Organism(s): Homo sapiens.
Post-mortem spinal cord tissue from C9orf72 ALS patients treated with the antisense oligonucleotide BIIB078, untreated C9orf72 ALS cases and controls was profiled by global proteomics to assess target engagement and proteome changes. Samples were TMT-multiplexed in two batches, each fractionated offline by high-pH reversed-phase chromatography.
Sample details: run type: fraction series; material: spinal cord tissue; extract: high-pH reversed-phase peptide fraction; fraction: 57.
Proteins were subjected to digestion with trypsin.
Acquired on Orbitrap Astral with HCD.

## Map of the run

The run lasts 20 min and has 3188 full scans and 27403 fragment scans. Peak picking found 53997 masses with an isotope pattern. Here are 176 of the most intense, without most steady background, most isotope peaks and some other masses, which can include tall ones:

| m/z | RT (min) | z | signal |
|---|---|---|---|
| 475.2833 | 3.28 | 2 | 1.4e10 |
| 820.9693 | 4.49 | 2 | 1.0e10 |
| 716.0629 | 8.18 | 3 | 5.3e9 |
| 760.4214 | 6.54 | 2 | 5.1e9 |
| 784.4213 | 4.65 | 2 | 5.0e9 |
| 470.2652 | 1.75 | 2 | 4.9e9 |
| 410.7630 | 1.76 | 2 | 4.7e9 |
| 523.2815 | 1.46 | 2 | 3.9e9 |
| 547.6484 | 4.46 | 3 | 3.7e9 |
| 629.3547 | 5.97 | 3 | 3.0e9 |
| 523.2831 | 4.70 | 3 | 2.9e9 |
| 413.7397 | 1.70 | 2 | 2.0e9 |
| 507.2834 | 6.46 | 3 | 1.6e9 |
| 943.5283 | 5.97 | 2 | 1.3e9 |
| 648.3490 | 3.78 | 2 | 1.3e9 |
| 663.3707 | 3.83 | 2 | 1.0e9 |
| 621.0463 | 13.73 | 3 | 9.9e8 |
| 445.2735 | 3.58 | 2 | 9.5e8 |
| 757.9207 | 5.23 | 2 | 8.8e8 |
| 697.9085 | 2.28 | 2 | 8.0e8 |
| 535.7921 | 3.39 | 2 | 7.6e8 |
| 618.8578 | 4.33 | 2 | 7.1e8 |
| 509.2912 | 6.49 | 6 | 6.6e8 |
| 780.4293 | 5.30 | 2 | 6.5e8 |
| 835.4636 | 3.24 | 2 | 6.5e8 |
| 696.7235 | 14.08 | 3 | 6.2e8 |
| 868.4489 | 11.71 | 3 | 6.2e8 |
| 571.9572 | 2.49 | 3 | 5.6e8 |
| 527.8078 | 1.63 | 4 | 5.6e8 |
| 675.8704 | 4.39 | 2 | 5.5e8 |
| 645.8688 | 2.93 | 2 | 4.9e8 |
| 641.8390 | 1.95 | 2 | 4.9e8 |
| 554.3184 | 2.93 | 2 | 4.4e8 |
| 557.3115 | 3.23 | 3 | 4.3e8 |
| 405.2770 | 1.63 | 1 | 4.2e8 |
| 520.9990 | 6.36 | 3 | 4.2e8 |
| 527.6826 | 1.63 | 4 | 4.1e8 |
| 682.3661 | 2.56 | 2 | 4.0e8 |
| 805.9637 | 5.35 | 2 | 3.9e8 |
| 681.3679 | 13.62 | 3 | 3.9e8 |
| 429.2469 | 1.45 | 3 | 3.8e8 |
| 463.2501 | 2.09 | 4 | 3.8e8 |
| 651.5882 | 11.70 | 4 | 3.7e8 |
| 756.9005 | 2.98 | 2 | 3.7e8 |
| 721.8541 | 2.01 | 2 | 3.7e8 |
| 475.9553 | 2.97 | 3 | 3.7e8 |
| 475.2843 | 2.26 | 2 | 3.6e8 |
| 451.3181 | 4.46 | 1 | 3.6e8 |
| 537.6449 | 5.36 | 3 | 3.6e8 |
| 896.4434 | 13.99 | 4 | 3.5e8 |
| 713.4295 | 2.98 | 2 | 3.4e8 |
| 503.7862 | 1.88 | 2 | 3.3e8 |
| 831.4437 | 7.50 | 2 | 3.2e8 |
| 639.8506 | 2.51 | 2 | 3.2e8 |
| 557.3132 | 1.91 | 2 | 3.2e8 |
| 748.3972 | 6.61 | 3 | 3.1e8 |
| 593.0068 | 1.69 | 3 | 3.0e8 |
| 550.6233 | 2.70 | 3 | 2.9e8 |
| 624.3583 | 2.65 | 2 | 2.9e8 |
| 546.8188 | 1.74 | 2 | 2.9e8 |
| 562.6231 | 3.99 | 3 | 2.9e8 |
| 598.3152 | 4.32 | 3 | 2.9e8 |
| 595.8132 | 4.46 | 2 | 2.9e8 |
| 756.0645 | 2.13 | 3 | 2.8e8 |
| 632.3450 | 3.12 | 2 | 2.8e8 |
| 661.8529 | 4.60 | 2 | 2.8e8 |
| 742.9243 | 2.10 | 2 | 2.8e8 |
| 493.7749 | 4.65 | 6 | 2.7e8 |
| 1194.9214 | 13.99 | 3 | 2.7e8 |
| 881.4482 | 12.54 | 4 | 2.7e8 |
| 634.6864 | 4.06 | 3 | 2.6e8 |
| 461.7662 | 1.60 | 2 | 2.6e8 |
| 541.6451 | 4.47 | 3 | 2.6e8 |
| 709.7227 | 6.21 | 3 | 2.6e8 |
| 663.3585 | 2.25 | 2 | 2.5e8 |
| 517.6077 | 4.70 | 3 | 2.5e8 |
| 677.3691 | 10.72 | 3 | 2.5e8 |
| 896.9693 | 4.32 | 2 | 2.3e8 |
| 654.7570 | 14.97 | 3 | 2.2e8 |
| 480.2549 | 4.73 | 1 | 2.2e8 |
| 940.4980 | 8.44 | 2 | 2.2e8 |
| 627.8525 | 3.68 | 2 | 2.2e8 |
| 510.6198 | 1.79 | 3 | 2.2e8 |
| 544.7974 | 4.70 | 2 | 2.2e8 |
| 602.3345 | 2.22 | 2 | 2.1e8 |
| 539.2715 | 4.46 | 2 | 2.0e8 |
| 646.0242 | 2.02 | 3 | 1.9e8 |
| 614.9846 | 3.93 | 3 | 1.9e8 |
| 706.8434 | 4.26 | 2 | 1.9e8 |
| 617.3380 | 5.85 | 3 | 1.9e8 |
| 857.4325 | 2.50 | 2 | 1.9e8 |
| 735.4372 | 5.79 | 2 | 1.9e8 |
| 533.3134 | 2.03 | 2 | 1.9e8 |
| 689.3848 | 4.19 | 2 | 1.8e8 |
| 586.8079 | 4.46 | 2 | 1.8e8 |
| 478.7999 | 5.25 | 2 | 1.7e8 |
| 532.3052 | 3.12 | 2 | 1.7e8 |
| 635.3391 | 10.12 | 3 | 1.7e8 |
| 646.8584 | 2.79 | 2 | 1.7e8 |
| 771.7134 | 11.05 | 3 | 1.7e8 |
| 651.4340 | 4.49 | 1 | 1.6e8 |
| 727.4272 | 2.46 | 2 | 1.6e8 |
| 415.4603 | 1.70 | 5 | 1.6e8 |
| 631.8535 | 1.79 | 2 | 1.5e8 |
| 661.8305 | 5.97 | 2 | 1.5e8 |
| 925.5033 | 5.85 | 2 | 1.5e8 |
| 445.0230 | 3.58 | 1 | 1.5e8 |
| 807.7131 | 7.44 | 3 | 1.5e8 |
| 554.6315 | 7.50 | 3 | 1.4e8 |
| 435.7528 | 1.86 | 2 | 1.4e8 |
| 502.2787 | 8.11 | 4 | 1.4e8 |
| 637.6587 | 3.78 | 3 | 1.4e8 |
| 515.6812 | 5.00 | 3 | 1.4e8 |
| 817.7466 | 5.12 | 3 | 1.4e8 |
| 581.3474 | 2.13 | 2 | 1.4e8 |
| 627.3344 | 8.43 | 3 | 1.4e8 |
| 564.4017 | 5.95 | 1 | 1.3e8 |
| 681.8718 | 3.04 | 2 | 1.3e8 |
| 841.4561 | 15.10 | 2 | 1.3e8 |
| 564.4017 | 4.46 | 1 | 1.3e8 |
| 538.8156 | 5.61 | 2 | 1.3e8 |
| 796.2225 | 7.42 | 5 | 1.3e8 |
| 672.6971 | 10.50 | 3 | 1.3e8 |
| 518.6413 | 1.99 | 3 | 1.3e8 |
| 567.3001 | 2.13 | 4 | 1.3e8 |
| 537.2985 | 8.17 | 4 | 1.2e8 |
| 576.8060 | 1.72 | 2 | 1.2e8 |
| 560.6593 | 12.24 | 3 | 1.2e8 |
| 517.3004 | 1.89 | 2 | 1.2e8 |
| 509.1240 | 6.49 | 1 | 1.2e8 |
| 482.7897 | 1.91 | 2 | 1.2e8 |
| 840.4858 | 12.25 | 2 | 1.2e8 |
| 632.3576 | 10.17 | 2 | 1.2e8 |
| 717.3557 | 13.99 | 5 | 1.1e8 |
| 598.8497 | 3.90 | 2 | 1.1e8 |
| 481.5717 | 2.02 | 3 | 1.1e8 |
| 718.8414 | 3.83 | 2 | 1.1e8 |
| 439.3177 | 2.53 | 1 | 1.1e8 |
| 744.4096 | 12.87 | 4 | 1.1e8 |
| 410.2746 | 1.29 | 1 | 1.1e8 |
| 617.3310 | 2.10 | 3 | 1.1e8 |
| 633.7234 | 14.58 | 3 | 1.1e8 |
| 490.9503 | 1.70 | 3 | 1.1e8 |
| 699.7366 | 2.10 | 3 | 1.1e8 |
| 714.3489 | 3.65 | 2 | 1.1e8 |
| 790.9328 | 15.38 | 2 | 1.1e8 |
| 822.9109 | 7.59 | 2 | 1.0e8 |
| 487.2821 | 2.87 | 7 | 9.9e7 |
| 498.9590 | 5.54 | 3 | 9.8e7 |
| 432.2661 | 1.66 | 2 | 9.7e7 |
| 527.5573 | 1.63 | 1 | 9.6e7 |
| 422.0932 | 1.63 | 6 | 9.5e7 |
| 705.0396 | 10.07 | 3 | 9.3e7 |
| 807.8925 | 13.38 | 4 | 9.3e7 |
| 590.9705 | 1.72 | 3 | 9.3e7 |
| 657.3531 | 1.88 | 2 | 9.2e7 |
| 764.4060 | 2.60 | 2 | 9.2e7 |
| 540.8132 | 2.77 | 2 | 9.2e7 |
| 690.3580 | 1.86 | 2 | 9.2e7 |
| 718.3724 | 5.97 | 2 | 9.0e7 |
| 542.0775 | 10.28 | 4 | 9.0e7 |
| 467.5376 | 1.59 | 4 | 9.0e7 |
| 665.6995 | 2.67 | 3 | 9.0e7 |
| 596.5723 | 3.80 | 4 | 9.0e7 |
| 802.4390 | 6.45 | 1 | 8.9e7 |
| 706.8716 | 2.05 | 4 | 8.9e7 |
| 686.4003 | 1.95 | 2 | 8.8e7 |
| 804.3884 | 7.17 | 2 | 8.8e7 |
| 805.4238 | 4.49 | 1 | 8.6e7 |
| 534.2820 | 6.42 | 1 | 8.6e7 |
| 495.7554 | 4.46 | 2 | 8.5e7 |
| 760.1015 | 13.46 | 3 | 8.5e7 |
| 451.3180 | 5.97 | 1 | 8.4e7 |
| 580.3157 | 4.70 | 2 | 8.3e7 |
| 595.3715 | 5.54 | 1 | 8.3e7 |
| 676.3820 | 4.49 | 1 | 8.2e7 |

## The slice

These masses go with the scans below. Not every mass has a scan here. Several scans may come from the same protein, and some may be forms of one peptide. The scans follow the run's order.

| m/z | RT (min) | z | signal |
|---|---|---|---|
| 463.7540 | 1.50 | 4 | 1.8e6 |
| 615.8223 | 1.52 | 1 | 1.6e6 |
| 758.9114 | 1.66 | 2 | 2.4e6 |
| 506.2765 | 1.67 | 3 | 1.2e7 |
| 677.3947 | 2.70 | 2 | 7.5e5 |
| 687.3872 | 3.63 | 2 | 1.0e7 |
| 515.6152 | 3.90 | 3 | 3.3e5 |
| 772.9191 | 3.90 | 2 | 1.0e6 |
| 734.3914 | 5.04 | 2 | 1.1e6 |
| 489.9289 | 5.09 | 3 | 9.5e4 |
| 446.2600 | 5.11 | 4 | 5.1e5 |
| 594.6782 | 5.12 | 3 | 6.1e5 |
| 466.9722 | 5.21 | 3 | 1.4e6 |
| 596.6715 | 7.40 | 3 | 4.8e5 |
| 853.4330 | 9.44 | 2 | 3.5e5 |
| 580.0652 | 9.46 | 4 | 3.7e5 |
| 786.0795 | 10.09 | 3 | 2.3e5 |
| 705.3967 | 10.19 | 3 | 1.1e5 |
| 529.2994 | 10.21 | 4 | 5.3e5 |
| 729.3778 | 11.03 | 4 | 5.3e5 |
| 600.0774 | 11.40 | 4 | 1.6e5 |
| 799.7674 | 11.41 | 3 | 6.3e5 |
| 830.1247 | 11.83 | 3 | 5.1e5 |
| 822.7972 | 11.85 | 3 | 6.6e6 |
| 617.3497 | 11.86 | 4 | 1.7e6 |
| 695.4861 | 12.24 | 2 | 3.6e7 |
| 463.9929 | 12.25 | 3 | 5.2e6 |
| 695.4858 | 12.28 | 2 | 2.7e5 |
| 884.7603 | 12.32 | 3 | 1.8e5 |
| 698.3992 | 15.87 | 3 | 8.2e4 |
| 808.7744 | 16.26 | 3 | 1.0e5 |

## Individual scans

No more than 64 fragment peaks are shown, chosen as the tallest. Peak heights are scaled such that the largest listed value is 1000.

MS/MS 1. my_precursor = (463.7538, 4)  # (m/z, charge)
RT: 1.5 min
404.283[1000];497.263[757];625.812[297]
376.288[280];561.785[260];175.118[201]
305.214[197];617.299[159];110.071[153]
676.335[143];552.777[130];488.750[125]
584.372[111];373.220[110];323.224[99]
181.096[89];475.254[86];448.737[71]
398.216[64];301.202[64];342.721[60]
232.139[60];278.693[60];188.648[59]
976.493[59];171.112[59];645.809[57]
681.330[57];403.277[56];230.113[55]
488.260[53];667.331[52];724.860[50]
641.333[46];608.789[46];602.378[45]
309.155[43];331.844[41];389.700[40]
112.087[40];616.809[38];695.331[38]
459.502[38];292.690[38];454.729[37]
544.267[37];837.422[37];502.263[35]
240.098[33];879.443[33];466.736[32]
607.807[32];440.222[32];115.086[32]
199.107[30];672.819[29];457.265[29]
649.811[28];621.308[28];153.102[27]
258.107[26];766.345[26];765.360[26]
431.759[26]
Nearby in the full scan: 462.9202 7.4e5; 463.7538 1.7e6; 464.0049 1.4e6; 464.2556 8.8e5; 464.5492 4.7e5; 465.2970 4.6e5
Candidates:
1) [TMTpro]-VPTQEPTHREPTR [near certain]
Identified fragments:
mz,ion
110.07,imm(H)
112.09,imm(R-NH3)
171.11,int. PT-CO
175.12,y1
181.10,int. PT-H2O
199.11,int. PT
230.11,int. TQ
240.10,int. QE-H2O
258.11,int. QE
305.21,tag ion
331.84,y8+++
373.22,y3
376.29,a1
389.70,y6-NH3++
398.22,y6++
404.28,b1
440.22,y7-NH3++
448.74,y7++
459.50,precursor-NH3++++
488.26,y8-H2O++
488.75,y8-NH3++
497.26,y8++
502.26,y4
552.78,y9-H2O++
561.79,y9++
584.37,b3-H2O
602.38,b3
616.81,y10-H2O++
617.30,y10-NH3++
621.31,int. PTHRE
625.81,y10++
641.33,y5-NH3
667.33,y11-H2O++
676.34,y11++
724.86,y12++
879.44,y7-NH3
976.49,y8-NH3

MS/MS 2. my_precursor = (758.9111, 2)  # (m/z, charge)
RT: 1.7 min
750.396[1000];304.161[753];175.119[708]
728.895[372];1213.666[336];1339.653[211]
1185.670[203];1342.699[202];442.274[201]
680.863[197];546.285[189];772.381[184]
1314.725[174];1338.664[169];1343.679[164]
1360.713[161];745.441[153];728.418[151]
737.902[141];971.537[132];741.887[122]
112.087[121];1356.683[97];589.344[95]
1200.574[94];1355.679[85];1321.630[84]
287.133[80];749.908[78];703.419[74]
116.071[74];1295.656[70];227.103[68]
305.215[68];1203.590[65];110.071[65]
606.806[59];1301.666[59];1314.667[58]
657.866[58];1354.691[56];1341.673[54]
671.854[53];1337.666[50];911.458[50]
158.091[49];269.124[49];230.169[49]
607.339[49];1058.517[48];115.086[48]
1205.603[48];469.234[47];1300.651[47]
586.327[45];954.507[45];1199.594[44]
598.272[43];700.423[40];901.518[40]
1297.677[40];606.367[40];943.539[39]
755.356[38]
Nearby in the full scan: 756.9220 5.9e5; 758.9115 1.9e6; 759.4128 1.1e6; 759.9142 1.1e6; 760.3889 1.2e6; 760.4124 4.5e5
Candidates:
1) [TMTpro]-HFRPELEER [near certain]
Identified fragments:
mz,ion
110.07,imm(H)
112.09,imm(R-NH3)
158.09,y1-NH3
175.12,y1
227.10,int. PE
287.13,y2-NH3
304.16,y2
305.22,tag ion
442.27,b1
546.29,y4
589.34,b2
598.27,int. PELEE
607.34,b7++
671.85,b8++
728.42,b3-NH3
745.44,b3
749.91,precursor-H2O++
750.40,precursor-NH3++
755.36,y6-NH3
772.38,y6
911.46,y7-NH3
943.54,a5
954.51,b5-NH3
971.54,b5
1058.52,y8-NH3
1185.67,a7
1213.67,b7
1342.70,b8

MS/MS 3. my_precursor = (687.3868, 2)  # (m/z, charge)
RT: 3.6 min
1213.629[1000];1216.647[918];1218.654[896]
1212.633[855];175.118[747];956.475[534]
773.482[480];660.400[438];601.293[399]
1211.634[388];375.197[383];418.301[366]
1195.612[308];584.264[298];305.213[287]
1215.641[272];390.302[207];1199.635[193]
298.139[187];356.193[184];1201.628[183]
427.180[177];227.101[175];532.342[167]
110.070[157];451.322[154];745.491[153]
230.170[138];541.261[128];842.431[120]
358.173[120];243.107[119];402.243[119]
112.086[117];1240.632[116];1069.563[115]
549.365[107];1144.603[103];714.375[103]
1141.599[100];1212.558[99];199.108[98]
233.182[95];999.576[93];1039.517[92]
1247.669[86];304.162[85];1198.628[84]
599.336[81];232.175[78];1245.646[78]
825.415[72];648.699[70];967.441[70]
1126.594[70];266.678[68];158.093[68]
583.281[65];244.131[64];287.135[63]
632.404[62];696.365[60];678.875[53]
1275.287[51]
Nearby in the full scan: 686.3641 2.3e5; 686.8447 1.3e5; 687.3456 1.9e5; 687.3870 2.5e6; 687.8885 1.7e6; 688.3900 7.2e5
Candidates:
1) [TMTpro]-INQLPEAER [near certain]
Identified fragments:
mz,ion
112.09,imm(R-NH3)
158.09,y1-NH3
175.12,y1
287.14,y2-NH3
298.14,int. PEA
304.16,y2
305.21,tag ion
356.19,int. NQL
358.17,y3-NH3
375.20,y3
390.30,a1
418.30,b1
427.18,int. PEAE
532.34,b2
583.28,y5-H2O
584.26,y5-NH3
601.29,y5
632.40,a3
660.40,b3
678.88,precursor-NH3++
696.37,y6-H2O
714.38,y6
745.49,a4
773.48,b4
825.42,y7-NH3
842.43,y7
956.48,y8
999.58,b6

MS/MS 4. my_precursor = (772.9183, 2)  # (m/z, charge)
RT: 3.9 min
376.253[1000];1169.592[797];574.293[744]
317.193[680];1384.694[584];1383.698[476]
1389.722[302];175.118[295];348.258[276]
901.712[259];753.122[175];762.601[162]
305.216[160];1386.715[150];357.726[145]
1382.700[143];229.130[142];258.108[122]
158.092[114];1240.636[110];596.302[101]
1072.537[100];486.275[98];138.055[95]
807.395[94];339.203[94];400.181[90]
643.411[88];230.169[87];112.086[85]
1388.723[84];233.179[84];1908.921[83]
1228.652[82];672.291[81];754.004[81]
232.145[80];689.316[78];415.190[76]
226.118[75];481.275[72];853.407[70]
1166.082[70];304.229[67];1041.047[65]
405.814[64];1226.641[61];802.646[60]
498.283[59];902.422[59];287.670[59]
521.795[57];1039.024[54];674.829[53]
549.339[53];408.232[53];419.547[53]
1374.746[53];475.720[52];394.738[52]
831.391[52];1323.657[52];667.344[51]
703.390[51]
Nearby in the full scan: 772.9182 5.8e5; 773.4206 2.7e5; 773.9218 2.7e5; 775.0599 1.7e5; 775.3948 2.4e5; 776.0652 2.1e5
Candidates:
1) [TMTpro]-APGLAAADAADAAR [near certain]
Identified fragments:
mz,ion
112.09,imm(R-NH3)
158.09,y1-NH3
175.12,y1
229.13,y2-NH3
258.11,int. AAD
305.22,tag ion
317.19,y3
339.20,int. PGLA
348.26,a1
376.25,b1
415.19,y4-NH3
481.28,int. PGLAAA
574.29,y6
643.41,b4
672.29,y7-NH3
689.32,y7
831.39,y9
902.42,y10
1072.54,y12
1169.59,y13
1228.65,b11

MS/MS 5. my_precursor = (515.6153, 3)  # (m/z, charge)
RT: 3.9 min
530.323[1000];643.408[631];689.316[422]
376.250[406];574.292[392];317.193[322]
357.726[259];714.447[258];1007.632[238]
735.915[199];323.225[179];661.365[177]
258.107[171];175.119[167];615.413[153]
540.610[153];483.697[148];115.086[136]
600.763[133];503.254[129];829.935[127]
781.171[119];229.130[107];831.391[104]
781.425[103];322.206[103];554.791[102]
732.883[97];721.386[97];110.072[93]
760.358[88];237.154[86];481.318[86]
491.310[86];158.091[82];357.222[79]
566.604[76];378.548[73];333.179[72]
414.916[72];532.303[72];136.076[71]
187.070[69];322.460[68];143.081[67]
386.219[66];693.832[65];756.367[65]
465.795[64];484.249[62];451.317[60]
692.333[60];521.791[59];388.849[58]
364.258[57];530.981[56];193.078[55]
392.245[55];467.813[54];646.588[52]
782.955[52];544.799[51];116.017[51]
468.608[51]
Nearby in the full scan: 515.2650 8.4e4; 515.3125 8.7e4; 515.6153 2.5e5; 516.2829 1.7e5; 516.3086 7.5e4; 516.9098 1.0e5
Same neutral mass as scan 4, at another charge and at about the same time. The peaks in common include that scan's b1, b4, y1, y3, y6, y7 and y9.
Candidates:
1) [TMTpro]-APGLAAADAADAAR [near certain]
Identified fragments:
mz,ion
115.09,int. AA-CO
143.08,int. AA
158.09,y1-NH3
175.12,y1
187.07,int. AD
229.13,y2-NH3
258.11,int. AAD
317.19,y3
376.25,b1
503.25,y5
530.32,b3
574.29,y6
615.41,a4
643.41,b4
689.32,y7
714.45,b5
760.36,y8
831.39,y9

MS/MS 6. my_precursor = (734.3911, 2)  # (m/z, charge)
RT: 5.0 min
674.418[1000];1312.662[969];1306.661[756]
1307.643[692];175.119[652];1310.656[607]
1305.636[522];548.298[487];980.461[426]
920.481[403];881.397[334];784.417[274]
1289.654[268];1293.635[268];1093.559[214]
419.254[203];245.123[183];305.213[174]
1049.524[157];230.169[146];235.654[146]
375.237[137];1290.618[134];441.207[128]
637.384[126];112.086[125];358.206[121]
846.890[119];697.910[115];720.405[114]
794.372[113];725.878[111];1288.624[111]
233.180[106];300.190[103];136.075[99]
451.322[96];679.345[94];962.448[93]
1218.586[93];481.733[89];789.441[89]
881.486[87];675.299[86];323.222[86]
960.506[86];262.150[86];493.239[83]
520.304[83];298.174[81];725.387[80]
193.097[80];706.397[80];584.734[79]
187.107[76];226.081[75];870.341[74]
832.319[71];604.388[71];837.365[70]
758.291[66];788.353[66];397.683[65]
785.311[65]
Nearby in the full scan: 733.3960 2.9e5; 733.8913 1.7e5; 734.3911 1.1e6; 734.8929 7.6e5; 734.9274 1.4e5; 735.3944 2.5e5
Candidates:
1) [TMTpro]-NEMDSVIISR [near certain]
Identified fragments:
mz,ion
112.09,imm(R-NH3)
175.12,y1
245.12,y2-NH3
262.15,y2
300.19,int. SVI
305.21,tag ion
358.21,y3-NH3
375.24,y3
419.25,b1
520.30,a2
548.30,b2
674.42,y6
679.35,b3
725.39,precursor-H2O++
725.88,precursor-NH3++
789.44,y7
794.37,b4
881.40,b5
920.48,y8
962.45,b6-H2O
980.46,b6
1049.52,y9
1093.56,b7

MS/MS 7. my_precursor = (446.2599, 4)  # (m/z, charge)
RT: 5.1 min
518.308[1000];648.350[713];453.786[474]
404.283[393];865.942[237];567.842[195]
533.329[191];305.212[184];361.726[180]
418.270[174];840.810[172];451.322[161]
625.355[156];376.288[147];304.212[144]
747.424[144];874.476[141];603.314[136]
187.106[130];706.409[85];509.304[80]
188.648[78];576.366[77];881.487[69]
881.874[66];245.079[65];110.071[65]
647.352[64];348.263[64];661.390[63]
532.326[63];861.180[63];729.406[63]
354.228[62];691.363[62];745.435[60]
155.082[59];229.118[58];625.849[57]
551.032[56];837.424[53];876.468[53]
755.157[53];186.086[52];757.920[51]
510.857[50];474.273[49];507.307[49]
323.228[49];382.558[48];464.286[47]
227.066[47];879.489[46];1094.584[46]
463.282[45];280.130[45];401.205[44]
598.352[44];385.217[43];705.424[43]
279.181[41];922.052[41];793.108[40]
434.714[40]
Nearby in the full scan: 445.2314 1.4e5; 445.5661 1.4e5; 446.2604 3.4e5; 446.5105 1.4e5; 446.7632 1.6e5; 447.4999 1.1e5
Candidates:
1) [TMTpro]-VEDVEALDRK[TMTpro] [near certain]
Identified fragments:
mz,ion
229.12,int. VE
279.18,y4+++
304.21,y2++
305.21,tag ion
361.73,y3++
376.29,a1
385.22,int. LDR
404.28,b1
418.27,y4++
451.32,y1
453.79,y5++
509.30,y6-H2O++
518.31,y6++
533.33,b2
567.84,y7++
625.36,y8++
648.35,b3
705.42,y3-NH3
729.41,b4-H2O
747.42,b4
876.47,b5

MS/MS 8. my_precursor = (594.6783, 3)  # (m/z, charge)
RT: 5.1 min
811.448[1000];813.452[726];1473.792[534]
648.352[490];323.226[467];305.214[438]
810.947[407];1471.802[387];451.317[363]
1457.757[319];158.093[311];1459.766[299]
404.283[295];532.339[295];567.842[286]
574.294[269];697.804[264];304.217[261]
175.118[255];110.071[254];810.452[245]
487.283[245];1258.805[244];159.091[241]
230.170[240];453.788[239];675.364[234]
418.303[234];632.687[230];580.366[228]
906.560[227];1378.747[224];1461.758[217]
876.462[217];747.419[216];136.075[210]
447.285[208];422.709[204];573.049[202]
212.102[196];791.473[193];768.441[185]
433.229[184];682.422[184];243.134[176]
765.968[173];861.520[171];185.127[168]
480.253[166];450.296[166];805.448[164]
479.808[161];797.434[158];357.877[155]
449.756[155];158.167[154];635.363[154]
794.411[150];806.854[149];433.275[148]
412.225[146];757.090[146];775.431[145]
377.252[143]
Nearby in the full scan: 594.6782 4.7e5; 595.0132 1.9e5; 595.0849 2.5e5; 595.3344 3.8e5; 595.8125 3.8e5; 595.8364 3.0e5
Same neutral mass as scan 7, at another charge and at about the same time. Recurring here: that scan's b1, b3, b4, b5, y1, y2++, y5++ and y7++.
Candidates:
1) [TMTpro]-VEDVEALDRK[TMTpro] [near certain]
Identified fragments:
mz,ion
304.22,y2++
305.21,tag ion
404.28,b1
451.32,y1
453.79,y5++
567.84,y7++
648.35,b3
747.42,b4
876.46,b5
906.56,y5
1378.75,y9

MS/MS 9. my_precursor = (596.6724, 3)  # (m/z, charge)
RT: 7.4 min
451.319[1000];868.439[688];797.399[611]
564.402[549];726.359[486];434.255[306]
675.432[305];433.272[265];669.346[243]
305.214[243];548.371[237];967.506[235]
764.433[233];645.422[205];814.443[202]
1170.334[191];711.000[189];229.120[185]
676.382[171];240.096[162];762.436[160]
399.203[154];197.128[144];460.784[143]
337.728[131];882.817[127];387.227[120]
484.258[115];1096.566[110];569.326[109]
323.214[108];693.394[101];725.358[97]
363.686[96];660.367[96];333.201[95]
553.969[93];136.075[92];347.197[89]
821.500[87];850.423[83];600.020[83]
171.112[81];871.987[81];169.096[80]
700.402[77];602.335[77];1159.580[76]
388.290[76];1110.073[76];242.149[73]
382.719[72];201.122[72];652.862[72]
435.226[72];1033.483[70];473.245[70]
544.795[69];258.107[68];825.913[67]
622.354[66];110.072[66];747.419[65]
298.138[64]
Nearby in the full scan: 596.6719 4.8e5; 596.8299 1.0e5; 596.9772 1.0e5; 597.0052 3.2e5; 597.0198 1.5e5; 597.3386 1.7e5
Candidates:
1) [TMTpro]-EYEAAVEQLK[TMTpro] [near certain]
Identified fragments:
mz,ion
136.08,imm(Y)
171.11,int. AV
201.12,int. VE-CO
229.12,int. VE
240.10,int. EQ-H2O
242.15,int. QL
258.11,int. EQ
305.21,tag ion
434.26,b1
451.32,y1
460.78,y5++
564.40,y2
569.33,a2
675.43,y3-NH3
726.36,b3
797.40,b4
821.50,y4
850.42,b5-H2O
868.44,b5
967.51,b6
1096.57,b7

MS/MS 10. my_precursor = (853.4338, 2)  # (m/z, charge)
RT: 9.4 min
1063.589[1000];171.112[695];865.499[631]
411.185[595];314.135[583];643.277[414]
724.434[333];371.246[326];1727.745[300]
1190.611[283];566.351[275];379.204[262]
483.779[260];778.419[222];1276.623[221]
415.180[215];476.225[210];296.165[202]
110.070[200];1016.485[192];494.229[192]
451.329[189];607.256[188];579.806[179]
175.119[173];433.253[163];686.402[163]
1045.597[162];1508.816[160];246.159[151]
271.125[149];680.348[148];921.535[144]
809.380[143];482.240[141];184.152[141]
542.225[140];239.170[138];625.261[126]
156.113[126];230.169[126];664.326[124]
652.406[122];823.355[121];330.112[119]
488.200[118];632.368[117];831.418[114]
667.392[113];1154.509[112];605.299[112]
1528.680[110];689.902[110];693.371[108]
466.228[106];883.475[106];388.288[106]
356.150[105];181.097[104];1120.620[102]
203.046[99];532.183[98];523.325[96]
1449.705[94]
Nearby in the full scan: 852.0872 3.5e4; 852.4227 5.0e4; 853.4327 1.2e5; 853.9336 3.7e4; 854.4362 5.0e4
Candidates: no reliable match

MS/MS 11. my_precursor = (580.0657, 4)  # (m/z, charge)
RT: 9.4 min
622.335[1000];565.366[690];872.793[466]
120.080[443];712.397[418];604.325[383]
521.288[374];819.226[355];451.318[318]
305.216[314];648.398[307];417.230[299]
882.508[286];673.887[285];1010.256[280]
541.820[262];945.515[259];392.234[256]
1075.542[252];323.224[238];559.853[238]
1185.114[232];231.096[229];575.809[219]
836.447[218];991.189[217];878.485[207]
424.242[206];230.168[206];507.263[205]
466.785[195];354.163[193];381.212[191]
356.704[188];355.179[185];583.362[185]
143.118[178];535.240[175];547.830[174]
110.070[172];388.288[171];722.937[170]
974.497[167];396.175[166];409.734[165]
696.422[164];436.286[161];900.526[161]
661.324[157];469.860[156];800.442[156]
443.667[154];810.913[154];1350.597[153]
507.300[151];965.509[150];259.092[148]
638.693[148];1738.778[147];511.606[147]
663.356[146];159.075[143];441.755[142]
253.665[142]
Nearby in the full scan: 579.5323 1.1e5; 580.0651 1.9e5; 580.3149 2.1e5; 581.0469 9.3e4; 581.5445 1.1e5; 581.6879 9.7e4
Candidates:
1) [TMTpro]-SETITEEELVGLM[Oxidation]NK[TMTpro] [near certain]
Identified fragments:
mz,ion
305.22,tag ion
356.70,y3++
441.76,y5++
451.32,y1
521.29,b2
547.83,y7++
565.37,y2
575.81,precursor-NH3++++
604.33,b3-H2O
622.34,b3
648.40,y3-CH4SO
712.40,y3
882.51,y5
965.51,b6

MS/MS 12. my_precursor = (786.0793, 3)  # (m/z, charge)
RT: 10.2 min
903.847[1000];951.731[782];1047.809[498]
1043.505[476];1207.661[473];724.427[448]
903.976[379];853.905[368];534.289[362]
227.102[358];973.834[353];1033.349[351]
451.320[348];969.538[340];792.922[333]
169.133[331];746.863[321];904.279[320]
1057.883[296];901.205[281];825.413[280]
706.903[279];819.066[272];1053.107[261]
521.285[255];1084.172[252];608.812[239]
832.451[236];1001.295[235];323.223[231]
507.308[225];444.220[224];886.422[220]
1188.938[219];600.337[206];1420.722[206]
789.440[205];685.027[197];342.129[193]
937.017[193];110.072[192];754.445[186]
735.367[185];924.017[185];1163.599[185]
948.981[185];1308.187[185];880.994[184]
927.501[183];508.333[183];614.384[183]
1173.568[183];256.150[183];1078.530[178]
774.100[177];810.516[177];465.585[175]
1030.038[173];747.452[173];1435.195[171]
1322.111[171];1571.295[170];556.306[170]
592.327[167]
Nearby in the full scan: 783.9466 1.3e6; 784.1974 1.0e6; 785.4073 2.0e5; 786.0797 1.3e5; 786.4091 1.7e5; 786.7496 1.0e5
Candidates:
1) [TMTpro]-NDAINPEDFPEPVYK[TMTpro] [very likely]
Identified fragments:
mz,ion
451.32,y1
534.29,b2
592.33,y7++
614.38,y2
810.52,y4
832.45,b5
1173.57,b8

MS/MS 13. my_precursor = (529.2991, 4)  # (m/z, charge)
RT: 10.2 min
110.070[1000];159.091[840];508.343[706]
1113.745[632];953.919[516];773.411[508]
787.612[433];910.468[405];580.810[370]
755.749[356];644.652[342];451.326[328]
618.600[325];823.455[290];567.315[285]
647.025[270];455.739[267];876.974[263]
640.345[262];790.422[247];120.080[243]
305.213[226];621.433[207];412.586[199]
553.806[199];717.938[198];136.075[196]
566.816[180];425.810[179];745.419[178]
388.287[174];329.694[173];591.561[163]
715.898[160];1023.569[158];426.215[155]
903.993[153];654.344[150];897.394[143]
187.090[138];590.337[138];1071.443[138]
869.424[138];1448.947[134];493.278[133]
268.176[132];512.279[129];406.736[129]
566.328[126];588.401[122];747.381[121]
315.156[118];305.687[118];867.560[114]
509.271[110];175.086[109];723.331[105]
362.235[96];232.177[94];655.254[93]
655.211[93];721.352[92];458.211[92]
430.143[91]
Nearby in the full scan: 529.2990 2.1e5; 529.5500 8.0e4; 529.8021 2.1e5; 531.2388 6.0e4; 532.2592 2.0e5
Candidates:
1) [TMTpro]-GFTYHLHFWLGK[TMTpro] [near certain]
Identified fragments:
mz,ion
110.07,imm(H)
120.08,imm(F)
136.08,imm(Y)
159.09,imm(W)
305.21,tag ion
362.24,b1
451.33,y1
455.74,b5++
508.34,y2
512.28,b6++
580.81,b7++
621.43,y3
654.34,b8++
745.42,a4
747.38,b9++
773.41,b4
876.97,y11++
910.47,b5
1023.57,b6

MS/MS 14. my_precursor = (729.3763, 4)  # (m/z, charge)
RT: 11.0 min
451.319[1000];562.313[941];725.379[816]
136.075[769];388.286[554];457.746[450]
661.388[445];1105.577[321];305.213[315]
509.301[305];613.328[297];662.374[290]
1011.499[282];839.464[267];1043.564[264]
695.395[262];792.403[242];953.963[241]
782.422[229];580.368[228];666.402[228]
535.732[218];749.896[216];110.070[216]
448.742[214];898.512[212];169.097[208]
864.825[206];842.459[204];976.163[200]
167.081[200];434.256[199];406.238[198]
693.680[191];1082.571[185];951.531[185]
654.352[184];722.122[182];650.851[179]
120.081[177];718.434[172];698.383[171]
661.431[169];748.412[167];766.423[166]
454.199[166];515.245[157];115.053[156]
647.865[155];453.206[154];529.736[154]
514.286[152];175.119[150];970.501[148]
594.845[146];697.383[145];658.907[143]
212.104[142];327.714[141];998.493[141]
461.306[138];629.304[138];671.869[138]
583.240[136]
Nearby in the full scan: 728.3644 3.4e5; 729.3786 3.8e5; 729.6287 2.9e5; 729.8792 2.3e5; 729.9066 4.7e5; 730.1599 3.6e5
Candidates:
1) [TMTpro]-EQYIPNEEFLHSDLLEDSK[TMTpro] [very likely]
Identified fragments:
mz,ion
110.07,imm(H)
120.08,imm(F)
136.08,imm(Y)
305.21,tag ion
434.26,b1
451.32,y1
453.21,int. LHSD
562.31,b2
697.38,a3
725.38,b3
782.42,y4
953.96,b13++

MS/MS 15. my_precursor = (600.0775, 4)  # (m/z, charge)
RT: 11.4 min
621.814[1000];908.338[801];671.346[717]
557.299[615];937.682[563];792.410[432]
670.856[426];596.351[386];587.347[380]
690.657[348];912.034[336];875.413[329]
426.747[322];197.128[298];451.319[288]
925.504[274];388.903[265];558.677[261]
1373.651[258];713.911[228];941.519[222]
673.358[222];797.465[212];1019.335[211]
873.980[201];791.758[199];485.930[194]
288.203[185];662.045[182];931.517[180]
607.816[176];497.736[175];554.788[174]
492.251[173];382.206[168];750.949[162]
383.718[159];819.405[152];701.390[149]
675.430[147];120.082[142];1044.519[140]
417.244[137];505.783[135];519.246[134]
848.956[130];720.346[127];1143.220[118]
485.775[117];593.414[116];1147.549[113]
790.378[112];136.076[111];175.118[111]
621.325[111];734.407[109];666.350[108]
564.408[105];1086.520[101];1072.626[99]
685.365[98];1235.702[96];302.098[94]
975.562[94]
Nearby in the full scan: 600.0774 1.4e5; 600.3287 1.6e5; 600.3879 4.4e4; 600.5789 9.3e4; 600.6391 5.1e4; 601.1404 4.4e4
Candidates:
1) [TMTpro]-SGLLHEGDEVLEINGIEIR [near certain]
Identified fragments:
mz,ion
175.12,y1
288.20,y2
302.10,int. EGD
417.24,y3
557.30,b8++
587.35,y5
621.81,b9++
671.35,b10++
675.43,b4
701.39,y6
792.41,b12++
848.96,b13++
925.50,y8-H2O
941.52,b6

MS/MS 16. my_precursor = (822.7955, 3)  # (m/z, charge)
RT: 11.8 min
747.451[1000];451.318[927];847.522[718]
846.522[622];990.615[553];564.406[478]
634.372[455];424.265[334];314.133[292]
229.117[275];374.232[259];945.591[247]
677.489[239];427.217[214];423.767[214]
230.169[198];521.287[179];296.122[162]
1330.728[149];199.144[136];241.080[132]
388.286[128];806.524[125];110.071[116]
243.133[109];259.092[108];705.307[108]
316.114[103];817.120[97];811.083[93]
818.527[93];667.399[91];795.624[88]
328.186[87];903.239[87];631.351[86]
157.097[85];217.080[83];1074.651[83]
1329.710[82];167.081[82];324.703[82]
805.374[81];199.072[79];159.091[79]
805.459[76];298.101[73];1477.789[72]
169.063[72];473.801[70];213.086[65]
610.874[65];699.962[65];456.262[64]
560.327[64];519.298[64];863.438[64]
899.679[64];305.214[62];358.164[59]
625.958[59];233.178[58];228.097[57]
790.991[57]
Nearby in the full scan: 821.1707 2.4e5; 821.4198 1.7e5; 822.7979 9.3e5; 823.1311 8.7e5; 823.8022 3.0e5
Candidates:
1) [TMTpro]-SELIVVEEGSEPSELIK[TMTpro] [near certain]
Identified fragments:
mz,ion
199.07,int. SE-H2O
199.14,int. VV
217.08,int. SE
229.12,int. VE
241.08,int. EE-H2O
243.13,int. EL
259.09,int. EE
296.12,int. SEP-H2O
298.10,int. EEG-H2O
305.21,tag ion
314.13,int. SEP
316.11,int. EEG
328.19,int. VVE
427.22,int. PSEL
451.32,y1
521.29,b2
560.33,y7++
564.41,y2
634.37,b3
677.49,y3
747.45,b4
806.52,y4
817.12,precursor-NH3+++
818.53,a5
846.52,b5
945.59,b6
990.62,y6
1074.65,b7
1329.71,b10-H2O

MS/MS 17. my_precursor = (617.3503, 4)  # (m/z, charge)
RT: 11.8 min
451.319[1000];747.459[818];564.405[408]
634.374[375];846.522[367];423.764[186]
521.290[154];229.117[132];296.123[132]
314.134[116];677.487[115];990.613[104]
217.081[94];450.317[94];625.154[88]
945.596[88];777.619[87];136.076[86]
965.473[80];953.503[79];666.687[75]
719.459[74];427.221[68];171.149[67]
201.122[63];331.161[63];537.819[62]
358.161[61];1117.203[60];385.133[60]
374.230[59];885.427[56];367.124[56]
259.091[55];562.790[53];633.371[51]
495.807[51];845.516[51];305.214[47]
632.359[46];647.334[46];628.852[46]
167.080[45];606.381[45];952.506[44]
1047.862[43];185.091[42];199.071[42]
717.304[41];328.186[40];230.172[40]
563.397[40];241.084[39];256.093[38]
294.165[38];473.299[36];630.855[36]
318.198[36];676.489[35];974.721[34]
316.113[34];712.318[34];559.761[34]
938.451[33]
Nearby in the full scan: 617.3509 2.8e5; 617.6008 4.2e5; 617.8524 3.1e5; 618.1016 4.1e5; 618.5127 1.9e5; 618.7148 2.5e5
Same neutral mass as scan 16, in a different charge state and at about the same time. Shared peaks include scan 16's b3, b4, b5, b6, y1, y2, y3 and y6.
Candidates:
1) [TMTpro]-SELIVVEEGSEPSELIK[TMTpro] [near certain]
Identified fragments:
mz,ion
167.08,int. PS-H2O
185.09,int. PS
199.07,int. SE-H2O
201.12,int. VE-CO
217.08,int. SE
229.12,int. VE
241.08,int. EE-H2O
259.09,int. EE
296.12,int. SEP-H2O
305.21,tag ion
314.13,int. SEP
316.11,int. EEG
328.19,int. VVE
358.16,int. VEE
427.22,int. PSEL
451.32,y1
495.81,y6++
521.29,b2
564.41,y2
606.38,a3
632.36,y9++
634.37,b3
677.49,y3
719.46,a4
747.46,b4
846.52,b5
945.60,b6
990.61,y6

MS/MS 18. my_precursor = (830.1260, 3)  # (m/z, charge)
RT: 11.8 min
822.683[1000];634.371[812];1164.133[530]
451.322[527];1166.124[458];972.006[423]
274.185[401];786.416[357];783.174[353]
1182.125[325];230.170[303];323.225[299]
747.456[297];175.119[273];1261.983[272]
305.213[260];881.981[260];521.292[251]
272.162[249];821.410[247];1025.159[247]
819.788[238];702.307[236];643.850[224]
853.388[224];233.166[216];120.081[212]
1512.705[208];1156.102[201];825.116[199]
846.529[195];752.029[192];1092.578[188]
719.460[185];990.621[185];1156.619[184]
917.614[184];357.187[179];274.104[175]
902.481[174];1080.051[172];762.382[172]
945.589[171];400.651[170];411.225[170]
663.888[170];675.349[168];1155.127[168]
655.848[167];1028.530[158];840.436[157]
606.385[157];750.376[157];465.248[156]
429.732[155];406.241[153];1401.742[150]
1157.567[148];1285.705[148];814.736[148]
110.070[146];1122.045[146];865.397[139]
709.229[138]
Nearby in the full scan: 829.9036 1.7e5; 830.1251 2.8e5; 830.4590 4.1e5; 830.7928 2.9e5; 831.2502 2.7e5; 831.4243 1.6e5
Candidates:
1) [TMTpro]-SELIVVEEGSEPSELIK[TMTpro] with a sodium ion in place of a proton (+21.982 Da) (unlocalised) [toss-up]
Identified fragments:
mz,ion
305.21,tag ion
451.32,y1
521.29,b2
606.39,a3
634.37,b3
747.46,b4
846.53,b5
945.59,b6
990.62,y6

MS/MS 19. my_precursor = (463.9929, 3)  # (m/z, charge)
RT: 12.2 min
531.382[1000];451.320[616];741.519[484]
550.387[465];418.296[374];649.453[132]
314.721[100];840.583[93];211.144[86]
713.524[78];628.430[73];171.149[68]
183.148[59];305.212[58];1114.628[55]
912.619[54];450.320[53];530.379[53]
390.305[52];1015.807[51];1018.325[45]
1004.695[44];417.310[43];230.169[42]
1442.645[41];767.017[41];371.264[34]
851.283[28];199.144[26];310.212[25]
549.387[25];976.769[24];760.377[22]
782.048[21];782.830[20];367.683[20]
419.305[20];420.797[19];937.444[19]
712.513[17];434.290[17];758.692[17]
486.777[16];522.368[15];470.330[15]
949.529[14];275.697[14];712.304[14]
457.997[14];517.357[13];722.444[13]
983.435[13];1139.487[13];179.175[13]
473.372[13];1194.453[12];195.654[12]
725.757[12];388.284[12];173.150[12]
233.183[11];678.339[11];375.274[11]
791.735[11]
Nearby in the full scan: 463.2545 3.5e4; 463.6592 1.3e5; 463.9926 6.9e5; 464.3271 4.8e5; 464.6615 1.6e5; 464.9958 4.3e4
Candidates:
1) [TMTpro]-IIPLVVK[TMTpro] [very likely]
2) [TMTpro]-LIPLVVK[TMTpro] [long shot]
Identified fragments (first sequence):
mz,ion
171.15,int. VV-CO
183.15,int. IP-CO
199.14,int. VV
211.14,int. IP
275.70,y2++
305.21,tag ion
310.21,int. PLV
390.31,a1
418.30,b1
434.29,y1-NH3
451.32,y1
458.00,precursor-H2O+++
531.38,b2
550.39,y2
628.43,b3
649.45,y3
713.52,a4
741.52,b4
840.58,b5

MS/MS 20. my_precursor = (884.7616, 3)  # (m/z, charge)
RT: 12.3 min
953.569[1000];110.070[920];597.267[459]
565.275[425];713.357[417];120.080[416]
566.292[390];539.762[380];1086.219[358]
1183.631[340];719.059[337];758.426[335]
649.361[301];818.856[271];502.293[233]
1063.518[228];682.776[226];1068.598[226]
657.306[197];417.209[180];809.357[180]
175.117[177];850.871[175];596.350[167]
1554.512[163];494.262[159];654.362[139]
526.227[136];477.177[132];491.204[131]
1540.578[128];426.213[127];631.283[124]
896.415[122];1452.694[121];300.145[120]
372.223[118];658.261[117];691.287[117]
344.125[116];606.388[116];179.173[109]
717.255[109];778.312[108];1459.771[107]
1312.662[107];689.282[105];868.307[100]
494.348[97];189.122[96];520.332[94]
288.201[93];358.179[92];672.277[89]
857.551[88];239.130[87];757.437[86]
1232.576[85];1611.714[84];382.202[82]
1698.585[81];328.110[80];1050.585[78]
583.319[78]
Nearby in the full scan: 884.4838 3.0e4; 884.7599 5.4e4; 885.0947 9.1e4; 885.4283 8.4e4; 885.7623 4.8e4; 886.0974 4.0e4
Candidates:
1) [TMTpro]-NM[Oxidation]FHPMDFEDDPLVLNEIR [near certain]
Identified fragments:
mz,ion
110.07,imm(H)
120.08,imm(F)
175.12,y1
288.20,y2
328.11,int. DDP
344.13,int. PMD
372.22,y6++
502.29,b2-CH4SO
539.76,b6++
566.29,b2
583.32,y10-H2O++
597.27,b7++
649.36,b3-CH4SO
713.36,b3
953.57,y8
1050.59,y9-H2O
1068.60,y9
1183.63,y10
1312.66,y11

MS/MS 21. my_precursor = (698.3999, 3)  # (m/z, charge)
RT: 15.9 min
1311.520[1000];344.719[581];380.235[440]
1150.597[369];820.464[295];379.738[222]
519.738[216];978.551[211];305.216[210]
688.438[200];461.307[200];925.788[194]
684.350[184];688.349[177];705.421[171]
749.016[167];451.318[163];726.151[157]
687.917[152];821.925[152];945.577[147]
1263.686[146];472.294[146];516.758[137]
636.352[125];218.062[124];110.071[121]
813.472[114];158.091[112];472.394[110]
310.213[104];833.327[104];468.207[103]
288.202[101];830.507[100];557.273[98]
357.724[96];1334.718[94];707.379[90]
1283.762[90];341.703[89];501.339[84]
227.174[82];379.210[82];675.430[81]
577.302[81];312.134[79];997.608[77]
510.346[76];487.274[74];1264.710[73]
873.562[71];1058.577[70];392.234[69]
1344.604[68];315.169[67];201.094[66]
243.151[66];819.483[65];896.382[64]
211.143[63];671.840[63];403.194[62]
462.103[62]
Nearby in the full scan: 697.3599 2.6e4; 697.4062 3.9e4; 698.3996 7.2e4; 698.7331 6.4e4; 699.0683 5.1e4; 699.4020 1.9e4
Candidates:
1) [TMTpro]-VGLNAALC[Carbamidomethyl]GLIANSLFR [near certain]
Identified fragments:
mz,ion
158.09,y1-NH3
305.22,tag ion
461.31,b2
487.27,y9-NH3++
636.35,y5
688.44,b4
707.38,y6
813.47,b6-NH3
820.46,y7
830.51,b6
1150.60,y10
1263.69,y11
1334.72,y12

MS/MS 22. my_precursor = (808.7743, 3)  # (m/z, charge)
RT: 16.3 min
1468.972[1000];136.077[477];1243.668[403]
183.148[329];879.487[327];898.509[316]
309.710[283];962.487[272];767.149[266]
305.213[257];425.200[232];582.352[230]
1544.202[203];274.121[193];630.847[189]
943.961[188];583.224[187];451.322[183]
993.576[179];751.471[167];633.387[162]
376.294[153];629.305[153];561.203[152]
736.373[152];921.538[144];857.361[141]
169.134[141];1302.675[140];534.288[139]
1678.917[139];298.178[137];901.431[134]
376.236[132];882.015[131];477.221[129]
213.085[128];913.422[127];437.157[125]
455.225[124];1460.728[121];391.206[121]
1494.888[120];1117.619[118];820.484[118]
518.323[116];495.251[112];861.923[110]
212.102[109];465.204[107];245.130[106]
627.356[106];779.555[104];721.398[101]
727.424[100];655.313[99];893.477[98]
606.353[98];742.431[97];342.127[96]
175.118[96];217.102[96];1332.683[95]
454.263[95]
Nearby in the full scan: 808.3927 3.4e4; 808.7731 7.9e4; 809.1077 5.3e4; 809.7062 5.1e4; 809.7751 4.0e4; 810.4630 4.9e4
Candidates:
1) [TMTpro]-VAIYM[Oxidation]PVSPLAVAAMLAC[Carbamidomethyl]AR [very likely]
Identified fragments:
mz,ion
136.08,imm(Y)
175.12,y1
305.21,tag ion
376.29,a1
477.22,y4
751.47,b4
898.51,b5
962.49,y9
1243.67,y12

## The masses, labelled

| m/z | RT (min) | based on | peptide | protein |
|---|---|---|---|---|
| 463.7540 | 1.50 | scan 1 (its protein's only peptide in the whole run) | [TMTpro]-VPTQEPTHREPTR | KANK2 (rests on one peptide) |
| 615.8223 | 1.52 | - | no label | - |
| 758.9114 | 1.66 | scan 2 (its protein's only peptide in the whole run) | [TMTpro]-HFRPELEER | NDUFV1 (rests on one peptide) |
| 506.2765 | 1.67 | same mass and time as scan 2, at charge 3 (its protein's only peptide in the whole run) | [TMTpro]-HFRPELEER | NDUFV1 (rests on one peptide) |
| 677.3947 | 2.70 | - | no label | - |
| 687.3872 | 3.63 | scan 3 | [TMTpro]-INQLPEAER | TMEM126A |
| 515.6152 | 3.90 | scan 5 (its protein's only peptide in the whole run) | [TMTpro]-APGLAAADAADAAR | MAGI2 (rests on one peptide) |
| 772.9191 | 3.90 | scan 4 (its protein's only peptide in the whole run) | [TMTpro]-APGLAAADAADAAR | MAGI2 (rests on one peptide) |
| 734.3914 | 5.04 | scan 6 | [TMTpro]-NEMDSVIISR | PALS1 |
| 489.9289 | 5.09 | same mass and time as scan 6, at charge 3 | [TMTpro]-NEMDSVIISR | PALS1 |
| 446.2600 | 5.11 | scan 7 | [TMTpro]-VEDVEALDRK[TMTpro] | PYGB |
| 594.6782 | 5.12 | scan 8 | [TMTpro]-VEDVEALDRK[TMTpro] | PYGB |
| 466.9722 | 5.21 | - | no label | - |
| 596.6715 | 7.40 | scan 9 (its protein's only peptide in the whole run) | [TMTpro]-EYEAAVEQLK[TMTpro] | ATAD3A (or a close relative) (rests on one peptide) |
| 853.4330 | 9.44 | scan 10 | no label | - |
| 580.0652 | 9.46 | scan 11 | [TMTpro]-SETITEEELVGLM[Oxidation]NK[TMTpro] | CBR1 |
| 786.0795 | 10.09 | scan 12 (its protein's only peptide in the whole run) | [TMTpro]-NDAINPEDFPEPVYK[TMTpro] | PLCB2 (rests on one peptide) |
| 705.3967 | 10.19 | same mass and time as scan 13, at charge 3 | [TMTpro]-GFTYHLHFWLGK[TMTpro] | SCIN |
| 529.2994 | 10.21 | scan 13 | [TMTpro]-GFTYHLHFWLGK[TMTpro] | SCIN |
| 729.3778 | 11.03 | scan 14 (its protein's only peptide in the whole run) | [TMTpro]-EQYIPNEEFLHSDLLEDSK[TMTpro] | NAT1 (rests on one peptide) |
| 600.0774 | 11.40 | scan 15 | [TMTpro]-SGLLHEGDEVLEINGIEIR | PALS1 |
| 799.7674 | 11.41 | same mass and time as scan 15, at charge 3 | [TMTpro]-SGLLHEGDEVLEINGIEIR | PALS1 |
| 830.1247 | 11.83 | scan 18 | [TMTpro]-SELIVVEEGSEPSELIK[TMTpro], carrying a sodium ion in place of a proton (+21.982 Da) at an undetermined site (only a guess) | SCIN, if the peptide is right |
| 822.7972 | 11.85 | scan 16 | [TMTpro]-SELIVVEEGSEPSELIK[TMTpro] | SCIN |
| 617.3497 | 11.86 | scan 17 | [TMTpro]-SELIVVEEGSEPSELIK[TMTpro] | SCIN |
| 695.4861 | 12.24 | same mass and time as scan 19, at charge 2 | [TMTpro]-IIPLVVK[TMTpro] | CAND1 (or a close relative) |
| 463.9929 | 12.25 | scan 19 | [TMTpro]-IIPLVVK[TMTpro] | CAND1 (or a close relative) |
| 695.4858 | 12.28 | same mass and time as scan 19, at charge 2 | [TMTpro]-IIPLVVK[TMTpro] | CAND1 (or a close relative) |
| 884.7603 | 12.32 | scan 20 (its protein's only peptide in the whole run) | [TMTpro]-NM[Oxidation]FHPMDFEDDPLVLNEIR | HTATSF1 (rests on one peptide) |
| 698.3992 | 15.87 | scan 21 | [TMTpro]-VGLNAALC[Carbamidomethyl]GLIANSLFR | TMEM126A |
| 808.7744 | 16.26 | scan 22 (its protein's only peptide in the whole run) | [TMTpro]-VAIYM[Oxidation]PVSPLAVAAMLAC[Carbamidomethyl]AR | ACSS1 (rests on one peptide) |

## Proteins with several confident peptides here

- Scans 3 and 21: 2 peptides of Transmembrane protein 126A (TMEM126A, Q9H061). These scans cover residues 21-29 and 39-55 of its 195 residues.
- Scans 6 and 15: 2 peptides of Protein PALS1 (PALS1, Q8N3R9). These scans cover residues 273-282 and 292-310 of its 675 residues.
- Scans 13, 16 and 17: 2 peptides of Scinderin (SCIN, Q9Y6U3). These scans cover residues 57-68 and 206-222 of its 715 residues. Scan 18 may belong here too.